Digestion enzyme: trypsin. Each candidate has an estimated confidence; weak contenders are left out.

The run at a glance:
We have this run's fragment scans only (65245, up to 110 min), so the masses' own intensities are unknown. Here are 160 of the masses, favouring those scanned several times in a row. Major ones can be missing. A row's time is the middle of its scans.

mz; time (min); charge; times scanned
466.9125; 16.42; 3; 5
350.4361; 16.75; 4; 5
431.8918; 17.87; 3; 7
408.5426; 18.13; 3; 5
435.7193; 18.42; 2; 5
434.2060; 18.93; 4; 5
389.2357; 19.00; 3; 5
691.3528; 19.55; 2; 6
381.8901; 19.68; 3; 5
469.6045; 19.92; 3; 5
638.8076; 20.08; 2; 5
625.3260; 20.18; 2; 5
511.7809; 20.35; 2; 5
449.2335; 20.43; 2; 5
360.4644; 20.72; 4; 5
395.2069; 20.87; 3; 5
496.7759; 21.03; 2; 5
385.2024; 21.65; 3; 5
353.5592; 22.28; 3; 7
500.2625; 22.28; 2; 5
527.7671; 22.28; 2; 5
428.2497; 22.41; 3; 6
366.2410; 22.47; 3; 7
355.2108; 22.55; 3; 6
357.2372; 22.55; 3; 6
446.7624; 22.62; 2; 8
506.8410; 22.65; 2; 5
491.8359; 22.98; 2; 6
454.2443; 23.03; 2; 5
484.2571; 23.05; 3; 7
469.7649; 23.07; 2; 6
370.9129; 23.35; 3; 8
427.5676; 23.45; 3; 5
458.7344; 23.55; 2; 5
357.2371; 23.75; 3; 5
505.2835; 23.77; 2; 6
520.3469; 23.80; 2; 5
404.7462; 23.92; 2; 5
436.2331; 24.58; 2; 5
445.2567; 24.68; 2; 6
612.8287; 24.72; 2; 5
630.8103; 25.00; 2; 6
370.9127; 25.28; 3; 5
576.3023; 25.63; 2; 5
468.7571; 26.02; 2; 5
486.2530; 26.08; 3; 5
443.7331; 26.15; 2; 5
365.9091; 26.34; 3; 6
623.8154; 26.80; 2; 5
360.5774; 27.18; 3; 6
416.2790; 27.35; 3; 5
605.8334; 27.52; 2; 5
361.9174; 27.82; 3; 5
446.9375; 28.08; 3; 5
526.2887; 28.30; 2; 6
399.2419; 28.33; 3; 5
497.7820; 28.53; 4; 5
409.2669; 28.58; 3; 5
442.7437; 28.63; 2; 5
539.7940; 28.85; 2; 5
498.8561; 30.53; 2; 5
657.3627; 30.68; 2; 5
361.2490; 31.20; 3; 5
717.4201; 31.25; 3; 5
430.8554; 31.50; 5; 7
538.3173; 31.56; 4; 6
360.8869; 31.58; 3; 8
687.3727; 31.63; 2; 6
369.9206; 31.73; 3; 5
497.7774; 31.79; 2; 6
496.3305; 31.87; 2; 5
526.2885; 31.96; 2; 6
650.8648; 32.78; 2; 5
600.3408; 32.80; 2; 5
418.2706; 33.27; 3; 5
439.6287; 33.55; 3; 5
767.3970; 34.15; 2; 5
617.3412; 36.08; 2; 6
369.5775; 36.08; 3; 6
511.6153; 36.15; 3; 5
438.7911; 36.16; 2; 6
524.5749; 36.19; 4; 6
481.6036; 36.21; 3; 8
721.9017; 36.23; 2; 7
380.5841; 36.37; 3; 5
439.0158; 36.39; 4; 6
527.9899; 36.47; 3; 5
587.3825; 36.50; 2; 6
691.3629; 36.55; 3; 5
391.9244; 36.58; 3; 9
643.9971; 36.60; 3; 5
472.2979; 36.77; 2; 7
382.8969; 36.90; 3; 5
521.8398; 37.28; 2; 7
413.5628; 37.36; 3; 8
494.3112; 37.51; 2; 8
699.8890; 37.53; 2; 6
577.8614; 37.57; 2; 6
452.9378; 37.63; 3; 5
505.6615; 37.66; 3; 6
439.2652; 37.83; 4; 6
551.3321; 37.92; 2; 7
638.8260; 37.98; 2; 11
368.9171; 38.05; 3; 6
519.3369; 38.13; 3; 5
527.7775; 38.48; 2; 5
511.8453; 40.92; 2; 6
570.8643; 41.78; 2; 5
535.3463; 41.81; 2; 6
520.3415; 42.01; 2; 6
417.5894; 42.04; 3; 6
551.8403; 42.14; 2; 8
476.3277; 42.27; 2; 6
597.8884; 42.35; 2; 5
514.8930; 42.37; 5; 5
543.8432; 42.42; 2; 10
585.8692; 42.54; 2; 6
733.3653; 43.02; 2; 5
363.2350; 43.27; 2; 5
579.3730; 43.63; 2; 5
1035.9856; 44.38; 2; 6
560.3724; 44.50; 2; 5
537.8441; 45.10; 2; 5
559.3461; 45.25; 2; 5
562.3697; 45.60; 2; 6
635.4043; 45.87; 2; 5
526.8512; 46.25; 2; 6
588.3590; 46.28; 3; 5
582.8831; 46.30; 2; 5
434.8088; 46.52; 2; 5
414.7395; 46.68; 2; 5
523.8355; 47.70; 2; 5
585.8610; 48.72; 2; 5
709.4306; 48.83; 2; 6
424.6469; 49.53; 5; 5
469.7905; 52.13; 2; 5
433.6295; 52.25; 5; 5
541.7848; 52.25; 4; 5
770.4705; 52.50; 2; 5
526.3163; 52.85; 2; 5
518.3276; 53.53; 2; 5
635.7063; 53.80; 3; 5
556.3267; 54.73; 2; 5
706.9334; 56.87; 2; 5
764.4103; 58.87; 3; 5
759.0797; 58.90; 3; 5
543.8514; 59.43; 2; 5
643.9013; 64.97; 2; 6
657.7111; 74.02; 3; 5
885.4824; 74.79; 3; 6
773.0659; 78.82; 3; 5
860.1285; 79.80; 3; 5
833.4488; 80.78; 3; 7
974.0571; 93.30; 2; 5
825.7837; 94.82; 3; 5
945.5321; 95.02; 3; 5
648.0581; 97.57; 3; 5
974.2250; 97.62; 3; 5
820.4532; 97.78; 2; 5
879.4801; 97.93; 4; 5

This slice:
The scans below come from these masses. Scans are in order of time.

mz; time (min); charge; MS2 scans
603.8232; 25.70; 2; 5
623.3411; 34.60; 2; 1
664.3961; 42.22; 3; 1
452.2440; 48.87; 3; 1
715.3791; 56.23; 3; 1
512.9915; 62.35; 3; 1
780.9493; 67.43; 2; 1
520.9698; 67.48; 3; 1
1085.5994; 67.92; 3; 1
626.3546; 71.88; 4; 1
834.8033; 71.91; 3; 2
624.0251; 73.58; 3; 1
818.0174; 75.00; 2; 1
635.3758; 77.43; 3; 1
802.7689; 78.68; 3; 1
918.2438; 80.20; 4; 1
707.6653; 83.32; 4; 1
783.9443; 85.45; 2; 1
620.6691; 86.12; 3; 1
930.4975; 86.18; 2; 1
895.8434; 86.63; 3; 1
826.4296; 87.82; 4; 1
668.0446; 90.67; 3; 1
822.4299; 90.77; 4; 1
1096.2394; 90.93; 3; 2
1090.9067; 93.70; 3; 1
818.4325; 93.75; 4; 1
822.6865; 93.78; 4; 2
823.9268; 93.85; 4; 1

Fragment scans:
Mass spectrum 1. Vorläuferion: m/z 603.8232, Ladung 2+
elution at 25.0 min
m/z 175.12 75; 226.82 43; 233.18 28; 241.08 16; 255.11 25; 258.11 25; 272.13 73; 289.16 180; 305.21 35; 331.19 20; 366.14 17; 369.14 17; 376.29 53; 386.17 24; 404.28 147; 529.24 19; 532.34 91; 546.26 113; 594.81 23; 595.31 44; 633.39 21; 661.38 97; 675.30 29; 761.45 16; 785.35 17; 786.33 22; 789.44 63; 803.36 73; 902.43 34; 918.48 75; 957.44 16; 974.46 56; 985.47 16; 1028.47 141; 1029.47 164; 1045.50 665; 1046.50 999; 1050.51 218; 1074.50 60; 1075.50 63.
Fragment matches: {"175.12": "y1 +R", "289.16": "y2 +N", "546.26": "y4 +QE", "675.30": "y5 +E", "803.36": "y6 +Q", "404.28": "b1 +(+304.21)-V", "532.34": "b2 +Q", "661.38": "b3 +E", "789.44": "b4 +Q", "918.48": "b5 +E", "272.13": "y2-NH3", "529.24": "y4-NH3", "785.35": "y6-H2O", "786.33": "y6-NH3", "376.29": "a1", "633.39": "a3", "761.45": "a4", "594.81": "precursor-H2O^2+", "595.31": "precursor-NH3^2+", "386.17": "internal QEQ", "305.21": "intact tag"}
Match: (+304.21)-VQEQENR
Probability correct: 0.99

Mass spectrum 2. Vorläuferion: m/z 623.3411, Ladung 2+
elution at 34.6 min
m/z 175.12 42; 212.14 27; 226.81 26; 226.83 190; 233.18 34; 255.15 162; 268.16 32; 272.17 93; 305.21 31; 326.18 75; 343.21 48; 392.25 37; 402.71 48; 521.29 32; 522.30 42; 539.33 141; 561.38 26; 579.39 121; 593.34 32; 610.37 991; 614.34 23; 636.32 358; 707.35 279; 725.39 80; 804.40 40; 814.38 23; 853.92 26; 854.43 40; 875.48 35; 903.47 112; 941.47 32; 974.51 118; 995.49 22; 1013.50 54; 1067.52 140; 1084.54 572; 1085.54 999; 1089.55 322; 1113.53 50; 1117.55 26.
Fragment matches: {"175.12": "y1 +R", "272.17": "y2 +P", "343.21": "y3 +A", "539.33": "y5 +PV", "610.37": "y6 +A", "725.39": "y7 +D", "854.43": "y8 +E", "392.25": "b1 +(+304.21)-S", "521.29": "b2 +E", "636.32": "b3 +D", "707.35": "b4 +A", "804.40": "b5 +P", "903.47": "b6 +V", "974.51": "b7 +A", "255.15": "y2-NH3", "326.18": "y3-NH3", "522.30": "y5-NH3", "593.34": "y6-NH3", "875.48": "a6", "614.34": "precursor-H2O^2+", "268.16": "internal APV", "305.21": "intact tag"}
Match: (+304.21)-SEDAPVAPR
Probability correct: 0.99

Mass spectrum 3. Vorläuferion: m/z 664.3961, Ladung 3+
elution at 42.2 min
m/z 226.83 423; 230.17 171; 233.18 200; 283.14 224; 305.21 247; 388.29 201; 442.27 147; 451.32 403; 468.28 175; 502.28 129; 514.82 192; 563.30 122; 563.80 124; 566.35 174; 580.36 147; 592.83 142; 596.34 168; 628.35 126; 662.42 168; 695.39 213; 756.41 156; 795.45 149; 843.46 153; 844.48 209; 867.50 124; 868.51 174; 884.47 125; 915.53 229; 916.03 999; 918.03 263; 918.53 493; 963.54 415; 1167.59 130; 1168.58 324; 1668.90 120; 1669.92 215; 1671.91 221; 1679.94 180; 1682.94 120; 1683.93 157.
Fragment matches: {"451.32": "y1 +K(+304.21)", "580.36": "y2 +E", "795.45": "y4 +TN", "963.54": "y6 +PA", "468.28": "b1 +(+304.21)-Y", "596.34": "b2 +Q", "514.82": "b3^2+ +K(+304.21)", "305.21": "intact tag"}
Match: (+304.21)-YQK(+304.21)PATNEK(+304.21)
Probability correct: 0.99

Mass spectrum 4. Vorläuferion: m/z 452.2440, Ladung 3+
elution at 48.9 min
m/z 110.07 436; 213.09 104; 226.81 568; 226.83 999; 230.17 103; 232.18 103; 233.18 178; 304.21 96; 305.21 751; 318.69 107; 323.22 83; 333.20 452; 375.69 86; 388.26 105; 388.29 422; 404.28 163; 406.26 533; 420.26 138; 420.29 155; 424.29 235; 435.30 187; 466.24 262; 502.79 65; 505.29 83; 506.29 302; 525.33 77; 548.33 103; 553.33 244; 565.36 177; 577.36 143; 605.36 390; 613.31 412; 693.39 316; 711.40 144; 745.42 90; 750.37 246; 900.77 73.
Fragment matches: {"466.24": "y4", "613.31": "y5 +F", "750.37": "y6 +H", "375.69": "y6^2+", "506.29": "b2 +(+304.21)-SN", "605.36": "b3 +V", "577.36": "a3", "110.07": "imm. H", "305.21": "intact tag"}
Match: (+304.21)-SNVHFFSGR
Probability correct: 0.98

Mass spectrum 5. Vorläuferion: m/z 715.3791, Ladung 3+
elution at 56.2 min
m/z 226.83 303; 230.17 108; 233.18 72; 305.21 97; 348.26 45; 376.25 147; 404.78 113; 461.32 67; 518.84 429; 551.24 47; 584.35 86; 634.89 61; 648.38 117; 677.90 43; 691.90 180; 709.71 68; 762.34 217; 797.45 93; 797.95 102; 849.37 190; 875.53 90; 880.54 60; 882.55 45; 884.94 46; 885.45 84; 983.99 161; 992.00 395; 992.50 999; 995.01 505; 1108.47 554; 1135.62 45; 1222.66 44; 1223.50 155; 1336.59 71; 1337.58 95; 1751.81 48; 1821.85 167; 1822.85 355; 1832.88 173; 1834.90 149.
Fragment matches: {"551.24": "y4", "762.34": "y6 +PN", "849.37": "y7 +S", "1108.47": "y9 +MQ", "1223.50": "y10 +D", "1336.59": "y11 +I", "884.94": "y12^2+ +K(+304.21)", "376.25": "b1 +(+304.21)-A", "404.78": "b2^2+ +K(+304.21)", "461.32": "b3^2+ +I", "518.84": "b4^2+ +D", "584.35": "b5^2+ +M", "648.38": "b6^2+ +Q", "691.90": "b7^2+ +S", "797.45": "b9^2+ +PN", "348.26": "a1", "709.71": "precursor-NH3^3+", "305.21": "intact tag", "797.95": "b9^2+ iso1", "885.45": "y12^2+ iso1"}
Match: (+304.21)-AK(+304.21)IDMQSPNMNMR
Probability correct: 0.99

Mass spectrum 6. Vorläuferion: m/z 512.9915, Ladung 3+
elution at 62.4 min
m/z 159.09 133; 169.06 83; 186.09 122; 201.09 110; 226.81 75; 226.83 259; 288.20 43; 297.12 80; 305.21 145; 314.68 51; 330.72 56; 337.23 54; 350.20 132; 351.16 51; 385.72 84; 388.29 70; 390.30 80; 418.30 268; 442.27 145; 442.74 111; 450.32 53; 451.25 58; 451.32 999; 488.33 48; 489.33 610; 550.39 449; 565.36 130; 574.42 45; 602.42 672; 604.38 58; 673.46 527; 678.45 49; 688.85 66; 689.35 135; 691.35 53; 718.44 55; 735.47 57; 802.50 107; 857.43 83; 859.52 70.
Fragment matches: {"451.32": "y1 +K(+304.21)", "550.39": "y2 +V", "678.45": "y3 +Q", "735.47": "y4 +G", "418.30": "b1 +(+304.21)-I", "489.33": "b2 +A", "602.42": "b3 +I", "673.46": "b4 +A", "802.50": "b5 +E", "859.52": "b6 +G", "718.44": "y4-NH3", "390.30": "a1", "574.42": "a3", "186.09": "internal GQ", "201.09": "internal AE", "305.21": "intact tag"}
Match: (+304.21)-IAIAEGQVK(+304.21)
Probability correct: 0.99

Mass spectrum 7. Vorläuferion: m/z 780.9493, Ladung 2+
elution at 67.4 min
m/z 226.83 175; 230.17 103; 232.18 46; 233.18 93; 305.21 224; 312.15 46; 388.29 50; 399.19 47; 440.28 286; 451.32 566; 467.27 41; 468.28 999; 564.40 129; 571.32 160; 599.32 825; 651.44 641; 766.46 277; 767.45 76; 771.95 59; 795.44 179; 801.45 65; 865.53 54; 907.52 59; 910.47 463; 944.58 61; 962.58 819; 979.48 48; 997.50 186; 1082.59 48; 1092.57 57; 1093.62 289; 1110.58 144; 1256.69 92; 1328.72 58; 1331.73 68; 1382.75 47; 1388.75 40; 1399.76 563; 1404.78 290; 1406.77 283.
Fragment matches: {"451.32": "y1 +K(+304.21)", "564.40": "y2 +I", "651.44": "y3 +S", "766.46": "y4 +D", "865.53": "y5 +V", "962.58": "y6 +P", "1093.62": "y7 +M", "468.28": "b1 +(+304.21)-Y", "599.32": "b2 +M", "795.44": "b4 +PV", "910.47": "b5 +D", "997.50": "b6 +S", "1110.58": "b7 +I", "944.58": "y6-H2O", "979.48": "b6-H2O", "1092.57": "b7-H2O", "440.28": "a1", "571.32": "a2", "767.45": "a4", "1082.59": "a7", "771.95": "precursor-H2O^2+", "312.15": "internal PVD", "399.19": "internal PVDS", "305.21": "intact tag"}
Match: (+304.21)-YMPVDSIK(+304.21)
Probability correct: 0.99

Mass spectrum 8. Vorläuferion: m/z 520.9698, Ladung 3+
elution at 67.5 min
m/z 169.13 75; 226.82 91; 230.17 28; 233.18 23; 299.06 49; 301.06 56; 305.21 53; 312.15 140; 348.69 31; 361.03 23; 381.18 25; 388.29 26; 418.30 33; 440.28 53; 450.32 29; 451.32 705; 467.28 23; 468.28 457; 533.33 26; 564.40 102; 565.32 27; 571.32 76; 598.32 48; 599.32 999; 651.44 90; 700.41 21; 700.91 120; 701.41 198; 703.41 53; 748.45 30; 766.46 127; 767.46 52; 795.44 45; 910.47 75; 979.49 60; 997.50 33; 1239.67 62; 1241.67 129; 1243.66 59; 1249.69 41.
Same neutral mass as scan 7, at another charge and at about the same time. Shared peaks include scan 7's b2, b4, b5, b6, y1, y2, y3 and y4.
Fragment matches: {"451.32": "y1 +K(+304.21)", "564.40": "y2 +I", "651.44": "y3 +S", "766.46": "y4 +D", "468.28": "b1 +(+304.21)-Y", "599.32": "b2 +M", "795.44": "b4 +PV", "910.47": "b5 +D", "997.50": "b6 +S", "748.45": "y4-H2O", "979.49": "b6-H2O", "440.28": "a1", "571.32": "a2", "312.15": "internal PVD", "305.21": "intact tag"}
Match: (+304.21)-YMPVDSIK(+304.21)
Probability correct: 0.99

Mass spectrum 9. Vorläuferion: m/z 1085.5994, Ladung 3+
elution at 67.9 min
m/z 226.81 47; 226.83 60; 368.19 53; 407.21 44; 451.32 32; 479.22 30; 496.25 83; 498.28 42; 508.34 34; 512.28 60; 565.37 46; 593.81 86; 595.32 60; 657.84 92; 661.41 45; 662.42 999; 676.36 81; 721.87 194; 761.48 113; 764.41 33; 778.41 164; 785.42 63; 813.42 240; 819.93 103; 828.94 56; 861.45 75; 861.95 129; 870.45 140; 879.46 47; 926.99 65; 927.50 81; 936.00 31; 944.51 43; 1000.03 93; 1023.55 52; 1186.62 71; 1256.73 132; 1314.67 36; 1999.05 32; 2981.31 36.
Fragment matches: {"451.32": "y1 +K(+304.21)", "508.34": "y2 +G", "565.37": "y3 +G", "662.42": "y4 +P", "761.48": "y5 +V", "1256.73": "y10", "676.36": "b4", "813.42": "b5 +H", "407.21": "b5^2+", "1023.55": "b7 +PL", "512.28": "b7^2+", "1186.62": "b8 +Y", "593.81": "b8^2+", "1314.67": "b9 +Q", "657.84": "b9^2+", "721.87": "b10^2+ +Q", "778.41": "b11^2+ +L", "828.94": "b12^2+ +T", "879.46": "b13^2+ +T", "936.00": "b14^2+ +L", "1999.05": "b15 +Q", "1000.03": "b15^2+", "819.93": "b12-H2O^2+", "870.45": "b13-H2O^2+", "926.99": "b14-H2O^2+", "927.50": "b14-NH3^2+", "785.42": "a5", "368.19": "internal QPAA", "496.25": "internal PAAQQ", "595.32": "internal PAAQQV"}
Match: (+304.21)-GEGQHPLYQQLTTLQPAAQQVPGGK(+304.21)
Probability correct: 0.99

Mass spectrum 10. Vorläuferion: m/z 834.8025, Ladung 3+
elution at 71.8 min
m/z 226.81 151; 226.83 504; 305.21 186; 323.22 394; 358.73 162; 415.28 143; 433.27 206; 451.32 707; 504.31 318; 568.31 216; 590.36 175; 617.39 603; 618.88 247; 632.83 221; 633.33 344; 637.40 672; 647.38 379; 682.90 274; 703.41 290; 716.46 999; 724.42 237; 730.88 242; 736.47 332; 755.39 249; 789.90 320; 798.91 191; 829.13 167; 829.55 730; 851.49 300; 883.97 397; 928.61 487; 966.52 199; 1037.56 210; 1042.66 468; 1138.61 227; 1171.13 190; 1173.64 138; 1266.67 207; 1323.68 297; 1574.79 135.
Fragment matches: {"451.32": "y1 +K(+304.21)", "637.40": "y2 +W", "736.47": "y3 +V", "851.49": "y4 +D", "966.52": "y5 +D", "1037.56": "y6 +A", "1138.61": "y7 +T", "1266.67": "y9 +GA", "1323.68": "y10 +G", "730.88": "y11^2+ +H", "1574.79": "y12 +N", "433.27": "b1 +(+304.21)-Q", "504.31": "b2 +A", "617.39": "b3 +L", "716.46": "b4 +V", "829.55": "b5 +L", "928.61": "b6 +V", "1042.66": "b7 +N", "590.36": "b8^2+ +H", "618.88": "b9^2+ +G", "647.38": "b10^2+ +G", "682.90": "b11^2+ +A", "883.97": "b15^2+", "724.42": "b12-H2O^2+", "829.13": "precursor-NH3^3+", "305.21": "intact tag"}
Match: (+304.21)-QALVLVNHGGATADDVWK(+304.21)
Probability correct: 0.99

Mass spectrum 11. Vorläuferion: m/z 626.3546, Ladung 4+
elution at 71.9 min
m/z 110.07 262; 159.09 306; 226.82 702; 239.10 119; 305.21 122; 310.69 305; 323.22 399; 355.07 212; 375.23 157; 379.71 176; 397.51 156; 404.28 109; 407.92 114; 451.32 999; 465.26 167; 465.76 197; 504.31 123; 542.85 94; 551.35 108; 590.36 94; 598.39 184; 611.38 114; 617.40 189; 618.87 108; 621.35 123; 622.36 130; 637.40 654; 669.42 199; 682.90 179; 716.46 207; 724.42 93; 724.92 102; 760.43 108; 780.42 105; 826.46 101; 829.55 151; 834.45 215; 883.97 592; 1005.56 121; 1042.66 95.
Same neutral mass as scan 10, in a different charge state and at about the same time. The peaks in common include that scan's b5, b7, b8^2+, b9^2+, b11^2+, b15^2+, y1 and y2.
Fragment matches: {"451.32": "y1 +K(+304.21)", "637.40": "y2 +W", "504.31": "b2 +(+304.21)-QA", "617.40": "b3 +L", "716.46": "b4 +V", "829.55": "b5 +L", "1042.66": "b7 +VN", "590.36": "b8^2+ +H", "618.87": "b9^2+ +G", "682.90": "b11^2+ +GA", "826.46": "b14^2+ +TAD", "883.97": "b15^2+ +D", "310.69": "y2-NH3^2+", "724.42": "b12-H2O^2+", "760.43": "b13-NH3^2+", "110.07": "imm. H", "159.09": "imm. W", "305.21": "intact tag", "724.92": "b12-H2O^2+ iso1"}
Match: (+304.21)-QALVLVNHGGATADDVWK(+304.21)
Probability correct: 0.99

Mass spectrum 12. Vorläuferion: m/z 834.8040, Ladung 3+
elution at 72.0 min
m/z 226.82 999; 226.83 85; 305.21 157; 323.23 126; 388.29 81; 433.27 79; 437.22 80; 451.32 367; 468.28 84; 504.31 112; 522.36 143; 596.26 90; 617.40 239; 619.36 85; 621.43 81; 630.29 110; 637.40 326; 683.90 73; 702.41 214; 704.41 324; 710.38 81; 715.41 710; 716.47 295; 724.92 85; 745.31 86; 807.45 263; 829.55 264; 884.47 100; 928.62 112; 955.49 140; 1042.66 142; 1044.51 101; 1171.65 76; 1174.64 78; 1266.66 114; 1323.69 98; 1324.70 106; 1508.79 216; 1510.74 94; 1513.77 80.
Same neutral mass as scan 11, in a different charge state and at about the same time. Shared peaks include that scan's b2, b3, b4, b5, b7, y1 and y2.
Fragment matches: {"451.32": "y1 +K(+304.21)", "637.40": "y2 +W", "1266.66": "y9", "1323.69": "y10 +G", "433.27": "b1 +(+304.21)-Q", "504.31": "b2 +A", "617.40": "b3 +L", "716.47": "b4 +V", "829.55": "b5 +L", "928.62": "b6 +V", "1042.66": "b7 +N", "724.92": "b12-NH3^2+", "305.21": "intact tag", "1324.70": "y10 iso1"}
Match: (+304.21)-QALVLVNHGGATADDVWK(+304.21)
Probability correct: 0.99

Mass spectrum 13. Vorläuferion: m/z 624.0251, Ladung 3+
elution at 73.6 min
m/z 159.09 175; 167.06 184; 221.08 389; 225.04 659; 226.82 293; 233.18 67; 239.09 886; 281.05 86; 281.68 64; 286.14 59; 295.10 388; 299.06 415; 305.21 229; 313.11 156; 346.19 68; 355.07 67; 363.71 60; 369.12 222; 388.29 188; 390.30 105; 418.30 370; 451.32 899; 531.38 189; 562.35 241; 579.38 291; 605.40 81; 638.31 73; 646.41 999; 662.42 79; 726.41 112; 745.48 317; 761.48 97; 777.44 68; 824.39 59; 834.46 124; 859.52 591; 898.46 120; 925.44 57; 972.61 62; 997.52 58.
Fragment matches: {"451.32": "y1 +K(+304.21)", "579.38": "y2 +Q", "418.30": "b1 +(+304.21)-I", "834.46": "b5", "562.35": "y2-NH3", "281.68": "y2-NH3^2+", "390.30": "a1", "305.21": "intact tag"}
Match: (+304.21)-ITDAEMNVLQK(+304.21)
Probability correct: 0.65

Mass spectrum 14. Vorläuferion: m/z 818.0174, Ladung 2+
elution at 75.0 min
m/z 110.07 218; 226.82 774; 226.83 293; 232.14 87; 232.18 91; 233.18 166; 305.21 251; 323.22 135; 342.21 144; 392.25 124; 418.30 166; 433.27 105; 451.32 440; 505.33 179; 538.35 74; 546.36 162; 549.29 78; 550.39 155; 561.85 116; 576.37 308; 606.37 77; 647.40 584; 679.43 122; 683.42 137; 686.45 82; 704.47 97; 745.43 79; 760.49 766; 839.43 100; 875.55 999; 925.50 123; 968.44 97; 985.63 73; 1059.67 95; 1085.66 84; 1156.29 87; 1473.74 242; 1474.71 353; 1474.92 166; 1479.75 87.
Fragment matches: {"451.32": "y1 +K(+304.21)", "550.39": "y2 +V", "679.43": "y3 +E", "875.55": "y5 +PV", "1059.67": "y7 +AI", "392.25": "b1 +(+304.21)-S", "505.33": "b2 +L", "576.37": "b3 +A", "647.40": "b4 +A", "760.49": "b5 +I", "1085.66": "b8 +PVE", "305.21": "intact tag"}
Match: (+304.21)-SLAAIPVEVK(+304.21)
Probability correct: 0.99

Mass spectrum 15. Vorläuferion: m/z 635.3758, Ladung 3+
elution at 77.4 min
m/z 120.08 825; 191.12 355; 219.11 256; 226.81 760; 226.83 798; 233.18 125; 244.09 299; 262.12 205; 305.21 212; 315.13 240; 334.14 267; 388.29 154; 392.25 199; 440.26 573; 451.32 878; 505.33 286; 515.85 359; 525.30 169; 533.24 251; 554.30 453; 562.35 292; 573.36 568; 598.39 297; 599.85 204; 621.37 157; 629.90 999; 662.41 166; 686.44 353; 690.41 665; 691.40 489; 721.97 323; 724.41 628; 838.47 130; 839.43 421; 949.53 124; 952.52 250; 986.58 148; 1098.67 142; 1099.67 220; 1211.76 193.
Fragment matches: {"451.32": "y1 +K(+304.21)", "598.39": "y2 +F", "515.85": "y3^2+ +K(+304.21)", "573.36": "y4^2+ +D", "629.90": "y5^2+ +I", "686.44": "y6^2+ +I", "721.97": "y7^2+ +A", "219.11": "b2 +AF", "334.14": "b3 +D", "533.24": "b5 +QA", "191.12": "a2", "315.13": "internal DQA", "120.08": "imm. F", "305.21": "intact tag"}
Match: AFDQAIIDK(+304.21)FK(+304.21)
Probability correct: 0.99

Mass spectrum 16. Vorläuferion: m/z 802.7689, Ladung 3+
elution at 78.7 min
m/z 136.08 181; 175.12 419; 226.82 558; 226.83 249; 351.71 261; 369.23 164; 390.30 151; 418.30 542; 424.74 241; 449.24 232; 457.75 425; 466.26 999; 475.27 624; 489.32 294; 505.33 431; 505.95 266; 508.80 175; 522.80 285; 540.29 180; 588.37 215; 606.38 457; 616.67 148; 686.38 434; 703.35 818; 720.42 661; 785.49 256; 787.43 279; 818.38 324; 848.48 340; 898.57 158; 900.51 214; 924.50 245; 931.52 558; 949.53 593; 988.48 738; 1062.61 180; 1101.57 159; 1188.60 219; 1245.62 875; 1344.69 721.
Fragment matches: {"175.12": "y1 +R", "540.29": "y4 +HLD", "703.35": "y5 +Y", "818.38": "y6 +D", "988.48": "y8 +GL", "1101.57": "y9 +L", "1188.60": "y10 +S", "1245.62": "y11 +G", "1344.69": "y12 +V", "418.30": "b1 +(+304.21)-I", "505.33": "b2 +S", "606.38": "b3 +T", "720.42": "b4 +N", "848.48": "b5 +Q", "949.53": "b6 +T", "1062.61": "b7 +I", "588.37": "b3-H2O", "931.52": "b6-H2O", "390.30": "a1", "136.08": "imm. Y"}
Match: (+304.21)-ISTNQTIVGSLGLDYHLDR
Probability correct: 0.99

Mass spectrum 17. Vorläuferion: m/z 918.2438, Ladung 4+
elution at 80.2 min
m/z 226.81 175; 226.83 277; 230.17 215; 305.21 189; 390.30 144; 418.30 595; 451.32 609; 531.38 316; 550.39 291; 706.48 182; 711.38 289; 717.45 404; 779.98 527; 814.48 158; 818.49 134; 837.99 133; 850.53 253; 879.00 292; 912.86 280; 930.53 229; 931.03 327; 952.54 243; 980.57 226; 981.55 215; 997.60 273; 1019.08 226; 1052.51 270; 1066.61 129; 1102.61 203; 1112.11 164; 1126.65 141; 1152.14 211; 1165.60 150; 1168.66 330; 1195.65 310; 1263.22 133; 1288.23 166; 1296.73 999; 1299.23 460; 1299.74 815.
Fragment matches: {"711.38": "y6", "837.99": "y12^2+", "930.53": "y14^2+ +GQ", "1052.51": "b8", "1165.60": "b9 +I", "1126.65": "y7-NH3", "305.21": "intact tag", "931.03": "y14^2+ iso1"}
Match: (+304.21)-VSSSNSEGITSDATAVGQFTLLGK(+304.21)PVENPR
Probability correct: 0.60

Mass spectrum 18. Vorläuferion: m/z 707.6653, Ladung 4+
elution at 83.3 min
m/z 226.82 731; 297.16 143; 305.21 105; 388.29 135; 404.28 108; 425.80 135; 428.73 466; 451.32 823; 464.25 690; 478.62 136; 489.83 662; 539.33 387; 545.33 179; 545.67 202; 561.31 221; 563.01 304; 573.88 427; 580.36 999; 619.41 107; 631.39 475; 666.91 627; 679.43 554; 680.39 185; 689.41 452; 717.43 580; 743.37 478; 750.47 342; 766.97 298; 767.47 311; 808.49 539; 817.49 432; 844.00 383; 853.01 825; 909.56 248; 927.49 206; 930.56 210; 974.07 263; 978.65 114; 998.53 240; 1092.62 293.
Fragment matches: {"451.32": "y1 +K(+304.21)", "580.36": "y2 +E", "679.43": "y3 +V", "750.47": "y4 +A", "425.80": "b2^2+ +(+304.21)-LK(+304.21)", "978.65": "b3 +Q", "489.83": "b3^2+", "573.88": "b5^2+ +PA", "631.39": "b6^2+ +N(+0.98)", "666.91": "b7^2+ +A", "717.43": "b8^2+ +T", "766.97": "b9^2+ +V", "817.49": "b10^2+ +T", "853.01": "b11^2+ +A", "909.56": "b12^2+ +I", "974.07": "b13^2+ +E", "808.49": "b10-H2O^2+", "844.00": "b11-H2O^2+", "297.16": "internal QPA", "305.21": "intact tag", "767.47": "b9^2+ iso1"}
Match: (+304.21)-LK(+304.21)QPAN(+0.98)ATVTAIEMAVEK(+304.21)
Probability correct: 0.99

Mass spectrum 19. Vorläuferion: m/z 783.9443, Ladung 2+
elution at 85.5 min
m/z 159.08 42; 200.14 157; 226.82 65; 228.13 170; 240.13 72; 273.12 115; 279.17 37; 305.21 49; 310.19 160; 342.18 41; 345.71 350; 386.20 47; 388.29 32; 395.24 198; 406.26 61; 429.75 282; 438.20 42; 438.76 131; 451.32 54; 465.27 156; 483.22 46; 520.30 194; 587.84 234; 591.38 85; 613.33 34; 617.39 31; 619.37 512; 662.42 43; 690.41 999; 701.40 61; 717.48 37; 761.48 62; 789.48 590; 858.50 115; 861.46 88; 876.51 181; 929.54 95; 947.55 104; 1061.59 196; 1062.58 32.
Fragment matches: {"279.17": "y2 +LF", "406.26": "b1 +(+304.21)-T", "520.30": "b2 +N", "619.37": "b3 +V", "690.41": "b4 +A", "789.48": "b5 +V", "876.51": "b6 +S", "947.55": "b7 +A", "1061.59": "b8 +N", "858.50": "b6-H2O", "929.54": "b7-H2O", "591.38": "a3", "662.42": "a4", "761.48": "a5", "159.08": "internal SA", "200.14": "internal NL-CO", "228.13": "internal NL", "273.12": "internal SAN", "342.18": "internal NLN", "386.20": "internal SANL", "305.21": "intact tag"}
Match: (+304.21)-TNVAVSANLNLF
Probability correct: 0.99

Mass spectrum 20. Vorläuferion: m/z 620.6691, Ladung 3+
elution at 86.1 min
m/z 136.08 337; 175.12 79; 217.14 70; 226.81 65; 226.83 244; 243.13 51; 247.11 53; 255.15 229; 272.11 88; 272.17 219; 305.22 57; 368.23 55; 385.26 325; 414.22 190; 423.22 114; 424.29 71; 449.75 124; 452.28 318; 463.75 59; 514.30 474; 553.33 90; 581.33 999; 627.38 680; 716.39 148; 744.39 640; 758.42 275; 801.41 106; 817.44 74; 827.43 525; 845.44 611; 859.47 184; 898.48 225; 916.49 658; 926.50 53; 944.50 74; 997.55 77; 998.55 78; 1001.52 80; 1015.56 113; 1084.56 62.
Fragment matches: {"175.12": "y1 +R", "272.17": "y2 +P", "385.26": "y3 +L", "514.30": "y4 +E", "627.38": "y5 +I", "758.42": "y6 +M", "859.47": "y7 +T", "916.49": "y8 +G", "1015.56": "y9 +V", "452.28": "b1 +(+304.21)-F", "581.33": "b2 +E", "744.39": "b3 +Y", "845.44": "b4 +T", "944.50": "b5 +V", "1001.52": "b6 +G", "255.15": "y2-NH3", "368.23": "y3-NH3", "898.48": "y8-H2O", "997.55": "y9-H2O", "827.43": "b4-H2O", "926.50": "b5-H2O", "1084.56": "b7-H2O", "424.29": "a1", "553.33": "a2", "716.39": "a3", "817.44": "a4", "243.13": "internal IE", "136.08": "imm. Y", "305.22": "intact tag", "998.55": "y9-H2O iso1"}
Match: (+304.21)-FEYTVGTMIELPR
Probability correct: 0.99

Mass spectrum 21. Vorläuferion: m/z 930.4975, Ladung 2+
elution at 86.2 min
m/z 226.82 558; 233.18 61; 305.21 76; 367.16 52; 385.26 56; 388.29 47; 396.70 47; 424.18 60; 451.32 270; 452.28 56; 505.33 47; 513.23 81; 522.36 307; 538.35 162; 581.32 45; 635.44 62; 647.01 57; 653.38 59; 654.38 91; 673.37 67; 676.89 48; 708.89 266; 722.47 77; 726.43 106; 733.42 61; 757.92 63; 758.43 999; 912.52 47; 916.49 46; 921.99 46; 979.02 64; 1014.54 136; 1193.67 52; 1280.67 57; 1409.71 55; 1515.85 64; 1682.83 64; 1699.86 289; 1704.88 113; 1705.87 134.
The same neutral mass as scan 20, in a different charge state and at about the same time. Recurring here: that scan's b1, b2, y3, y6 and y8.
Fragment matches: {"385.26": "y3 +LPR", "758.43": "y6 +MIE", "916.49": "y8 +GT", "452.28": "b1 +(+304.21)-F", "581.32": "b2 +E", "921.99": "precursor-NH3^2+", "305.21": "intact tag"}
Match: (+304.21)-FEYTVGTMIELPR
Probability correct: 0.90

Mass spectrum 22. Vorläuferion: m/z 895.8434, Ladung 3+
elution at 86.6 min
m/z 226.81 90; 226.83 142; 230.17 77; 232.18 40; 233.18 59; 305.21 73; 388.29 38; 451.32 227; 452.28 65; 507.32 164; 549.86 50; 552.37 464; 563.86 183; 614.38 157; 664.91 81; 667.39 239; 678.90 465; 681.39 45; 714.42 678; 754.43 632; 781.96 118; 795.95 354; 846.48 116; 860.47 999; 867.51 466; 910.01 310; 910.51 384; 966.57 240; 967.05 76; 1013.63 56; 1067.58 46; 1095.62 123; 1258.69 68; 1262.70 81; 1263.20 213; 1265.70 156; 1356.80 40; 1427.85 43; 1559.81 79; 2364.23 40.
Fragment matches: {"451.32": "y1 +K(+304.21)", "552.37": "y2 +T", "667.39": "y3 +D", "754.43": "y4 +S", "867.51": "y5 +L", "966.57": "y6 +V", "1095.62": "y7 +E", "1258.69": "y8 +Y", "1559.81": "y11 +TEA", "452.28": "b1 +(+304.21)-F", "1013.63": "b3 +K(+304.21)E", "507.32": "b3^2+", "563.86": "b4^2+ +I", "614.38": "b5^2+ +T", "1356.80": "b6 +E", "678.90": "b6^2+", "714.42": "b7^2+ +A", "795.95": "b8^2+ +Y", "860.47": "b9^2+ +E", "910.01": "b10^2+ +V", "1067.58": "b13^2+ +LSD", "305.21": "intact tag", "910.51": "b10^2+ iso1"}
Match: (+304.21)-FK(+304.21)EITEAYEVLSDTK(+304.21)
Probability correct: 0.99

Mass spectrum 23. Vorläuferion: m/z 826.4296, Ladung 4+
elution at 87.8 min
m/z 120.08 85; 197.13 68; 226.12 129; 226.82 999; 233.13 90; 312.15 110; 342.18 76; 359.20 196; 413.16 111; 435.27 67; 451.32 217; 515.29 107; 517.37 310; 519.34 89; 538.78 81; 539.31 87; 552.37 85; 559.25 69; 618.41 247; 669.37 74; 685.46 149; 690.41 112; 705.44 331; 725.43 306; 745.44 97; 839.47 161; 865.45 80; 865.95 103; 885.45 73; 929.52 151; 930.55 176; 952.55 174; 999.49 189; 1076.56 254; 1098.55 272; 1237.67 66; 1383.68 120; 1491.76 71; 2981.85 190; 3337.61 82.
Fragment matches: {"359.20": "y3 +PSR", "515.29": "y5 +GV", "725.43": "y7 +PL", "839.47": "y8 +N", "952.55": "y9 +L", "517.37": "b2 +(+304.21)-VL", "685.46": "b4 +PA", "929.52": "b6 +ED", "1076.56": "b7 +M(+15.99)", "342.18": "y3-NH3", "312.15": "internal PVD", "413.16": "internal PAED"}
Match: (+304.21)-VLPAEDM(+15.99)PYLADGTPVDM(+15.99)VLNPLGVPSR
Probability correct: 0.90

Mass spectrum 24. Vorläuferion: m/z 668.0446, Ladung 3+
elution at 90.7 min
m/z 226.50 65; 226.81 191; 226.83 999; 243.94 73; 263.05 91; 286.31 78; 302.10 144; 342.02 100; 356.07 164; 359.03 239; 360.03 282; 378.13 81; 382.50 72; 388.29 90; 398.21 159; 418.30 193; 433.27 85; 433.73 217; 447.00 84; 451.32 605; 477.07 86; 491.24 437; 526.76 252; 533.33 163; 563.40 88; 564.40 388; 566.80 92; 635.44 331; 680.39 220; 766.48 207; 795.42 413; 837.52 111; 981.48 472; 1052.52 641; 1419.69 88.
Fragment matches: {"451.32": "y1 +K(+304.21)", "564.40": "y2 +L", "635.44": "y3 +A", "766.48": "y4 +M", "837.52": "y5 +A", "418.30": "b1 +(+304.21)-I", "533.33": "b2 +D", "680.39": "b3 +F", "795.42": "b4 +D", "981.48": "b6 +AD", "1052.52": "b7 +A", "302.10": "internal DAD", "378.13": "internal DFD"}
Match: (+304.21)-IDFDADALAMALK(+304.21)
Probability correct: 0.99

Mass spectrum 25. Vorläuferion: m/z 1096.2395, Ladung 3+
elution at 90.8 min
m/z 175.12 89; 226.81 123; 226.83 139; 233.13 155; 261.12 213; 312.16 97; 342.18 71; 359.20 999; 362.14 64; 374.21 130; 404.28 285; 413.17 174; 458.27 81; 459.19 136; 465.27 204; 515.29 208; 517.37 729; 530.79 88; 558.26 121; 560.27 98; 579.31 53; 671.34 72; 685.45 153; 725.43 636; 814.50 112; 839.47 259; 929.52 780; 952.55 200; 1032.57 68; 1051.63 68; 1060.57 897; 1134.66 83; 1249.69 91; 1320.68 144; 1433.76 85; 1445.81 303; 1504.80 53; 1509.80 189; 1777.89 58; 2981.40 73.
Relative to scan 23, the neutral mass is about 15.99 Da lighter. Recurring here: scan 23's b2, b4, b6, y3, y5, y7, y8 and y9. Shifted by that mass: scan 23's b7 to 1060.57.
Fragment matches: {"175.12": "y1 +R", "359.20": "y3 +PS", "458.27": "y4 +V", "515.29": "y5 +G", "725.43": "y7 +PL", "839.47": "y8 +N", "952.55": "y9 +L", "1051.63": "y10 +V", "1509.80": "y14", "404.28": "b1 +(+304.21)-V", "517.37": "b2 +L", "685.45": "b4 +PA", "814.50": "b5 +E", "929.52": "b6 +D", "1060.57": "b7 +M", "1320.68": "b9 +PY", "1433.76": "b10 +L", "1504.80": "b11 +A", "1777.89": "b14 +DGT", "342.18": "y3-NH3", "1134.66": "y11-CH4SO", "1249.69": "y12-CH4SO", "1445.81": "y14-CH4SO", "1032.57": "a7", "233.13": "internal PY-CO", "261.12": "internal PY", "312.16": "internal PVD", "362.14": "internal VDM(+15.99)", "374.21": "internal PYL", "413.17": "internal PAED", "459.19": "internal PVDM(+15.99)", "558.26": "internal PVDM(+15.99)V", "560.27": "internal PYLAD", "671.34": "internal PVDM(+15.99)VL"}
Match: (+304.21)-VLPAEDMPYLADGTPVDM(+15.99)VLNPLGVPSR
Probability correct: 0.99

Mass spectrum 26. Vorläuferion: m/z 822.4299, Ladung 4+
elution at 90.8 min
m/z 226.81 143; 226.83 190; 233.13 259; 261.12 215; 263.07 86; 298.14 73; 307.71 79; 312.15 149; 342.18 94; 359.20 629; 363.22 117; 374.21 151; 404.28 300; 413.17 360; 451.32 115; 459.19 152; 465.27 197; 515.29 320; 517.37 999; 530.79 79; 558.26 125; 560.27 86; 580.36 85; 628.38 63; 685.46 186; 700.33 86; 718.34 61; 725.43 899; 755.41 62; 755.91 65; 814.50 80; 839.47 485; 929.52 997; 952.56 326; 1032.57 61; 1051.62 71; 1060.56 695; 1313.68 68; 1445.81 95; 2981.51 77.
The same neutral mass as scan 25, in a different charge state and at about the same time. The peaks in common include scan 25's b6, b7, y3, y5, y7, y8, y9 and y10.
Fragment matches: {"359.20": "y3 +PSR", "515.29": "y5 +GV", "628.38": "y6 +L", "725.43": "y7 +P", "363.22": "y7^2+", "839.47": "y8 +N", "952.56": "y9 +L", "1051.62": "y10 +V", "1313.68": "y12 +DM(+15.99)", "755.41": "y14^2+ +PV", "404.28": "b1 +(+304.21)-V", "517.37": "b2 +L", "685.46": "b4 +PA", "814.50": "b5 +E", "929.52": "b6 +D", "1060.56": "b7 +M", "342.18": "y3-NH3", "1445.81": "y14-CH4SO", "1032.57": "a7", "233.13": "internal PY-CO", "261.12": "internal PY", "263.07": "internal DM(+15.99)", "298.14": "internal PAE", "312.15": "internal PVD", "374.21": "internal PYL", "413.17": "internal PAED", "459.19": "internal PVDM(+15.99)", "558.26": "internal PVDM(+15.99)V", "560.27": "internal PYLAD", "755.91": "y14^2+ iso1"}
Match: (+304.21)-VLPAEDMPYLADGTPVDM(+15.99)VLNPLGVPSR
Probability correct: 0.99

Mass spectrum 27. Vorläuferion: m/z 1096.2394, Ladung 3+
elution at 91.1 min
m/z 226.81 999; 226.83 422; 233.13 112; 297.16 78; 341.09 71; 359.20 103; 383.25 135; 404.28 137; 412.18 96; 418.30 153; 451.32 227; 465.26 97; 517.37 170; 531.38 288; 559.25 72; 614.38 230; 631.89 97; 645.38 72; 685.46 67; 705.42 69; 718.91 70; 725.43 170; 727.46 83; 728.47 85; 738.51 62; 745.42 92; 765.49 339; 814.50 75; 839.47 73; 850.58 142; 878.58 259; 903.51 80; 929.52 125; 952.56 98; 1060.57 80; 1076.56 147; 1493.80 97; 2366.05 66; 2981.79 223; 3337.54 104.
Same precursor as scan 25 and at about the same time. A modification may sit on another residue here, which would move the fragments between the two sites. The peaks in common include scan 25's b2, b4, b5, b6, y3, y7, y8 and y9.
Fragment matches: {"359.20": "y3 +PSR", "725.43": "y7", "839.47": "y8 +N", "952.56": "y9 +L", "1493.80": "y14", "404.28": "b1 +(+304.21)-V", "517.37": "b2 +L", "685.46": "b4 +PA", "814.50": "b5 +E", "929.52": "b6 +D", "1076.56": "b7 +M(+15.99)"}
Match: (+304.21)-VLPAEDM(+15.99)PYLADGTPVDMVLNPLGVPSR
Probability correct: 0.85
Runners-up: (+304.21)-VLPAEDMPYLADGTPVDM(+15.99)VLNPLGVPSR, probability 0.05
The doubt is over which residue is modified.

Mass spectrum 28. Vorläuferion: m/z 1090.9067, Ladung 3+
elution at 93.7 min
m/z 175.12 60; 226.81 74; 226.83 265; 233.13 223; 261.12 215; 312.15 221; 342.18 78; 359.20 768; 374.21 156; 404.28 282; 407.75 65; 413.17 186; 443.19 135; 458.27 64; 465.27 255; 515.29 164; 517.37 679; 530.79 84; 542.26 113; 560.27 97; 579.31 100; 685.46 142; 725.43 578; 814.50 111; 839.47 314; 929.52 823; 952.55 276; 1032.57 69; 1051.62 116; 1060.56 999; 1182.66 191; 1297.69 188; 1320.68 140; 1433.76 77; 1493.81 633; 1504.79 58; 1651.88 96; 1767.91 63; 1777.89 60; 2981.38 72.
Against scan 26, the neutral mass is about 15.99 Da lighter. Recurring here: that scan's b6, b7, y3, y5, y7, y8, y9 and y10. Shifted by that mass: scan 26's y12 to 1297.69.
Fragment matches: {"175.12": "y1 +R", "359.20": "y3 +PS", "458.27": "y4 +V", "515.29": "y5 +G", "725.43": "y7 +PL", "839.47": "y8 +N", "952.55": "y9 +L", "1051.62": "y10 +V", "1182.66": "y11 +M", "1297.69": "y12 +D", "1493.81": "y14 +PV", "1651.88": "y16 +GT", "404.28": "b1 +(+304.21)-V", "517.37": "b2 +L", "685.46": "b4 +PA", "814.50": "b5 +E", "929.52": "b6 +D", "1060.56": "b7 +M", "1320.68": "b9 +PY", "1433.76": "b10 +L", "1504.79": "b11 +A", "1777.89": "b14 +DGT", "342.18": "y3-NH3", "1032.57": "a7", "233.13": "internal PY-CO", "261.12": "internal PY", "312.15": "internal PVD", "374.21": "internal PYL", "413.17": "internal PAED", "443.19": "internal PVDM", "542.26": "internal PVDMV", "560.27": "internal PYLAD"}
Match: (+304.21)-VLPAEDMPYLADGTPVDMVLNPLGVPSR
Probability correct: 0.99

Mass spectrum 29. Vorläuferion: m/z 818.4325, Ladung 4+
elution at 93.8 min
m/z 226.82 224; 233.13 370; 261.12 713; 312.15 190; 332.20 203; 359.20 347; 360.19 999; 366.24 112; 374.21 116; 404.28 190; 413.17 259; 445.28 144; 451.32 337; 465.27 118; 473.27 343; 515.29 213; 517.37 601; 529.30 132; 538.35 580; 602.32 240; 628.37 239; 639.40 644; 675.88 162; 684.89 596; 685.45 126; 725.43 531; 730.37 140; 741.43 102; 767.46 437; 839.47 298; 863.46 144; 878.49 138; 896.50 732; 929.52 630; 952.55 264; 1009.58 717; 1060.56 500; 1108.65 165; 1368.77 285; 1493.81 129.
Same neutral mass as scan 28, at another charge and at about the same time. The peaks in common include scan 28's b6, b7, y3, y5, y7, y8, y9 and y14.
Fragment matches: {"359.20": "y3 +PSR", "515.29": "y5 +GV", "628.37": "y6 +L", "725.43": "y7 +P", "839.47": "y8 +N", "952.55": "y9 +L", "1493.81": "y14", "404.28": "b1 +(+304.21)-V", "517.37": "b2 +L", "685.45": "b4 +PA", "929.52": "b6 +ED", "1060.56": "b7 +M", "312.15": "internal PVD", "374.21": "internal PYL", "413.17": "internal PAED"}
Match: (+304.21)-VLPAEDMPYLADGTPVDMVLNPLGVPSR
Probability correct: 0.90

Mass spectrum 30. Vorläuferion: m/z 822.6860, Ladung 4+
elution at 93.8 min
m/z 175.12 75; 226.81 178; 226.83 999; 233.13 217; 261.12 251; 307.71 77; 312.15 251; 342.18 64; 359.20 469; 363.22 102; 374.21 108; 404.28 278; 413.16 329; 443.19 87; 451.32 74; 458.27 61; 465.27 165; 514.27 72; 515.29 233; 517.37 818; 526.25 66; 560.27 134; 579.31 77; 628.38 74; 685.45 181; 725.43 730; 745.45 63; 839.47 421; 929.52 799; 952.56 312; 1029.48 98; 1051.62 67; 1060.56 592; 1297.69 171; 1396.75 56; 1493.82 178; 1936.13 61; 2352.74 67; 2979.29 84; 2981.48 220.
Fragment matches: {"175.12": "y1 +R", "359.20": "y3 +PS", "458.27": "y4 +V", "515.29": "y5 +G", "628.38": "y6 +L", "725.43": "y7 +P", "363.22": "y7^2+", "839.47": "y8 +N", "952.56": "y9 +L", "1051.62": "y10 +V", "1297.69": "y12 +DM", "1396.75": "y13 +V", "1493.82": "y14 +P", "404.28": "b1 +(+304.21)-V", "517.37": "b2 +L", "685.45": "b4 +PA", "929.52": "b6 +ED", "1060.56": "b7 +M", "342.18": "y3-NH3", "312.15": "internal PVD", "413.16": "internal PAED", "443.19": "internal PVDM"}
Match: (+304.21)-VLPAEDMP(+15.99)YLADGTPVDMVLNPLGVPSR as its M+1 isotope
Probability correct: 0.60
Runners-up: (+304.21)-VLPAEDMPYLADGTP(+15.99)VDMVLNPLGVPSR as its M+1 isotope, probability 0.25; (+304.21)-VLPAEDM(+15.99)PYLADGTPVDMVLNPLGVPSR as its M+1 isotope, probability 0.05
The doubt is over which residue is modified.

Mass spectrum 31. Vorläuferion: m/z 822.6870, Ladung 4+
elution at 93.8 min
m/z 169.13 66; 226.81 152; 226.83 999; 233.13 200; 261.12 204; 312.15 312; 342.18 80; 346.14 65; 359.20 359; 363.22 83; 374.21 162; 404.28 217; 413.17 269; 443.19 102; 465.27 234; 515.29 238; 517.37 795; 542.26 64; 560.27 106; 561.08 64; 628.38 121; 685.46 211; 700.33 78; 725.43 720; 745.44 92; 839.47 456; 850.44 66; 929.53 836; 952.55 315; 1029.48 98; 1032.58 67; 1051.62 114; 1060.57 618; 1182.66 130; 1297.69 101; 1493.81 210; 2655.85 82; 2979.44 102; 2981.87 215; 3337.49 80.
Fragment matches: {"359.20": "y3 +PSR", "515.29": "y5 +GV", "628.38": "y6 +L", "725.43": "y7 +P", "363.22": "y7^2+", "839.47": "y8 +N", "952.55": "y9 +L", "1051.62": "y10 +V", "1182.66": "y11 +M", "1297.69": "y12 +D", "1493.81": "y14 +PV", "404.28": "b1 +(+304.21)-V", "517.37": "b2 +L", "685.46": "b4 +PA", "929.53": "b6 +ED", "1060.57": "b7 +M", "342.18": "y3-NH3", "312.15": "internal PVD", "346.14": "internal VDM", "413.17": "internal PAED", "443.19": "internal PVDM"}
Match: (+304.21)-VLPAEDMP(+15.99)YLADGTPVDMVLNPLGVPSR as its M+1 isotope
Probability correct: 0.75
Runners-up: (+304.21)-VLPAEDM(+15.99)PYLADGTPVDMVLNPLGVPSR as its M+1 isotope, probability 0.05
The doubt is over which residue is modified.

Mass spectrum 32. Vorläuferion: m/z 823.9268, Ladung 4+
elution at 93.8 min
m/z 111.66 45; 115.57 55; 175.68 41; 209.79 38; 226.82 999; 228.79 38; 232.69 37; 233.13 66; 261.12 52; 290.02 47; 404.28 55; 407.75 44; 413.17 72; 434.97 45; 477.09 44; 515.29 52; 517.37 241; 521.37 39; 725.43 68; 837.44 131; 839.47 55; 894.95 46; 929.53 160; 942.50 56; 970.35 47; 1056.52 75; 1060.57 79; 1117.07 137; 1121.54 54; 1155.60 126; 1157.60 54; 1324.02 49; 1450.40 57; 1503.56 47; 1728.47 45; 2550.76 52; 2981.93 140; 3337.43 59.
Fragment matches: {"515.29": "y5", "725.43": "y7 +PL", "839.47": "y8 +N", "837.44": "y16^2+", "894.95": "y17^2+ +D", "1117.07": "y21^2+", "404.28": "b1 +(+304.21)-V", "517.37": "b2 +L", "929.53": "b6", "1060.57": "b7 +M", "1157.60": "b8 +P", "413.17": "internal PAED"}
Match: (+304.21)-VLPAEDMPYLADGTPVDMVLNPLGVPSR with a sodium ion in place of a proton (+21.982 Da) (unlocalised)
Probability correct: 0.40

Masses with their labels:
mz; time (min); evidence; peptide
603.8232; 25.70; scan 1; (+304.21)-VQEQENR
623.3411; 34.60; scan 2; (+304.21)-SEDAPVAPR
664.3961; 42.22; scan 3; (+304.21)-YQK(+304.21)PATNEK(+304.21)
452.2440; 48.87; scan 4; (+304.21)-SNVHFFSGR
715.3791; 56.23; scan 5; (+304.21)-AK(+304.21)IDMQSPNMNMR
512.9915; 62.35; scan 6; (+304.21)-IAIAEGQVK(+304.21)
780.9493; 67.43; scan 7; (+304.21)-YMPVDSIK(+304.21)
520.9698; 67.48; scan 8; (+304.21)-YMPVDSIK(+304.21)
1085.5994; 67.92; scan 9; (+304.21)-GEGQHPLYQQLTTLQPAAQQVPGGK(+304.21)
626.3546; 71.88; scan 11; (+304.21)-QALVLVNHGGATADDVWK(+304.21)
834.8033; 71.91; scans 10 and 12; (+304.21)-QALVLVNHGGATADDVWK(+304.21)
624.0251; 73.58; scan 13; (+304.21)-ITDAEMNVLQK(+304.21) (uncertain)
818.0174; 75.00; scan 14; (+304.21)-SLAAIPVEVK(+304.21)
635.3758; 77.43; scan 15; AFDQAIIDK(+304.21)FK(+304.21)
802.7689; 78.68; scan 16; (+304.21)-ISTNQTIVGSLGLDYHLDR
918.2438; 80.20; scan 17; (+304.21)-VSSSNSEGITSDATAVGQFTLLGK(+304.21)PVENPR (uncertain)
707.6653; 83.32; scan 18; (+304.21)-LK(+304.21)QPAN(+0.98)ATVTAIEMAVEK(+304.21)
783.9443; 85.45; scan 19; (+304.21)-TNVAVSANLNLF
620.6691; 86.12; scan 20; (+304.21)-FEYTVGTMIELPR
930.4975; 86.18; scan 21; (+304.21)-FEYTVGTMIELPR
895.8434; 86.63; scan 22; (+304.21)-FK(+304.21)EITEAYEVLSDTK(+304.21)
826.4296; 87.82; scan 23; (+304.21)-VLPAEDM(+15.99)PYLADGTPVDM(+15.99)VLNPLGVPSR
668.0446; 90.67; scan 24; (+304.21)-IDFDADALAMALK(+304.21)
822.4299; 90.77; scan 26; (+304.21)-VLPAEDMPYLADGTPVDM(+15.99)VLNPLGVPSR
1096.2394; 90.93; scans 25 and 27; (+304.21)-VLPAEDMPYLADGTPVDM(+15.99)VLNPLGVPSR
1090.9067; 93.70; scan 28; (+304.21)-VLPAEDMPYLADGTPVDMVLNPLGVPSR
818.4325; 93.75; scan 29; (+304.21)-VLPAEDMPYLADGTPVDMVLNPLGVPSR
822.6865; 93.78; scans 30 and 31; (+304.21)-VLPAEDMP(+15.99)YLADGTPVDMVLNPLGVPSR as its M+1 isotope (site uncertain)
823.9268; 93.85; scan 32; (+304.21)-VLPAEDMPYLADGTPVDMVLNPLGVPSR, carrying a sodium ion in place of a proton (+21.982 Da) at an undetermined site (only a guess)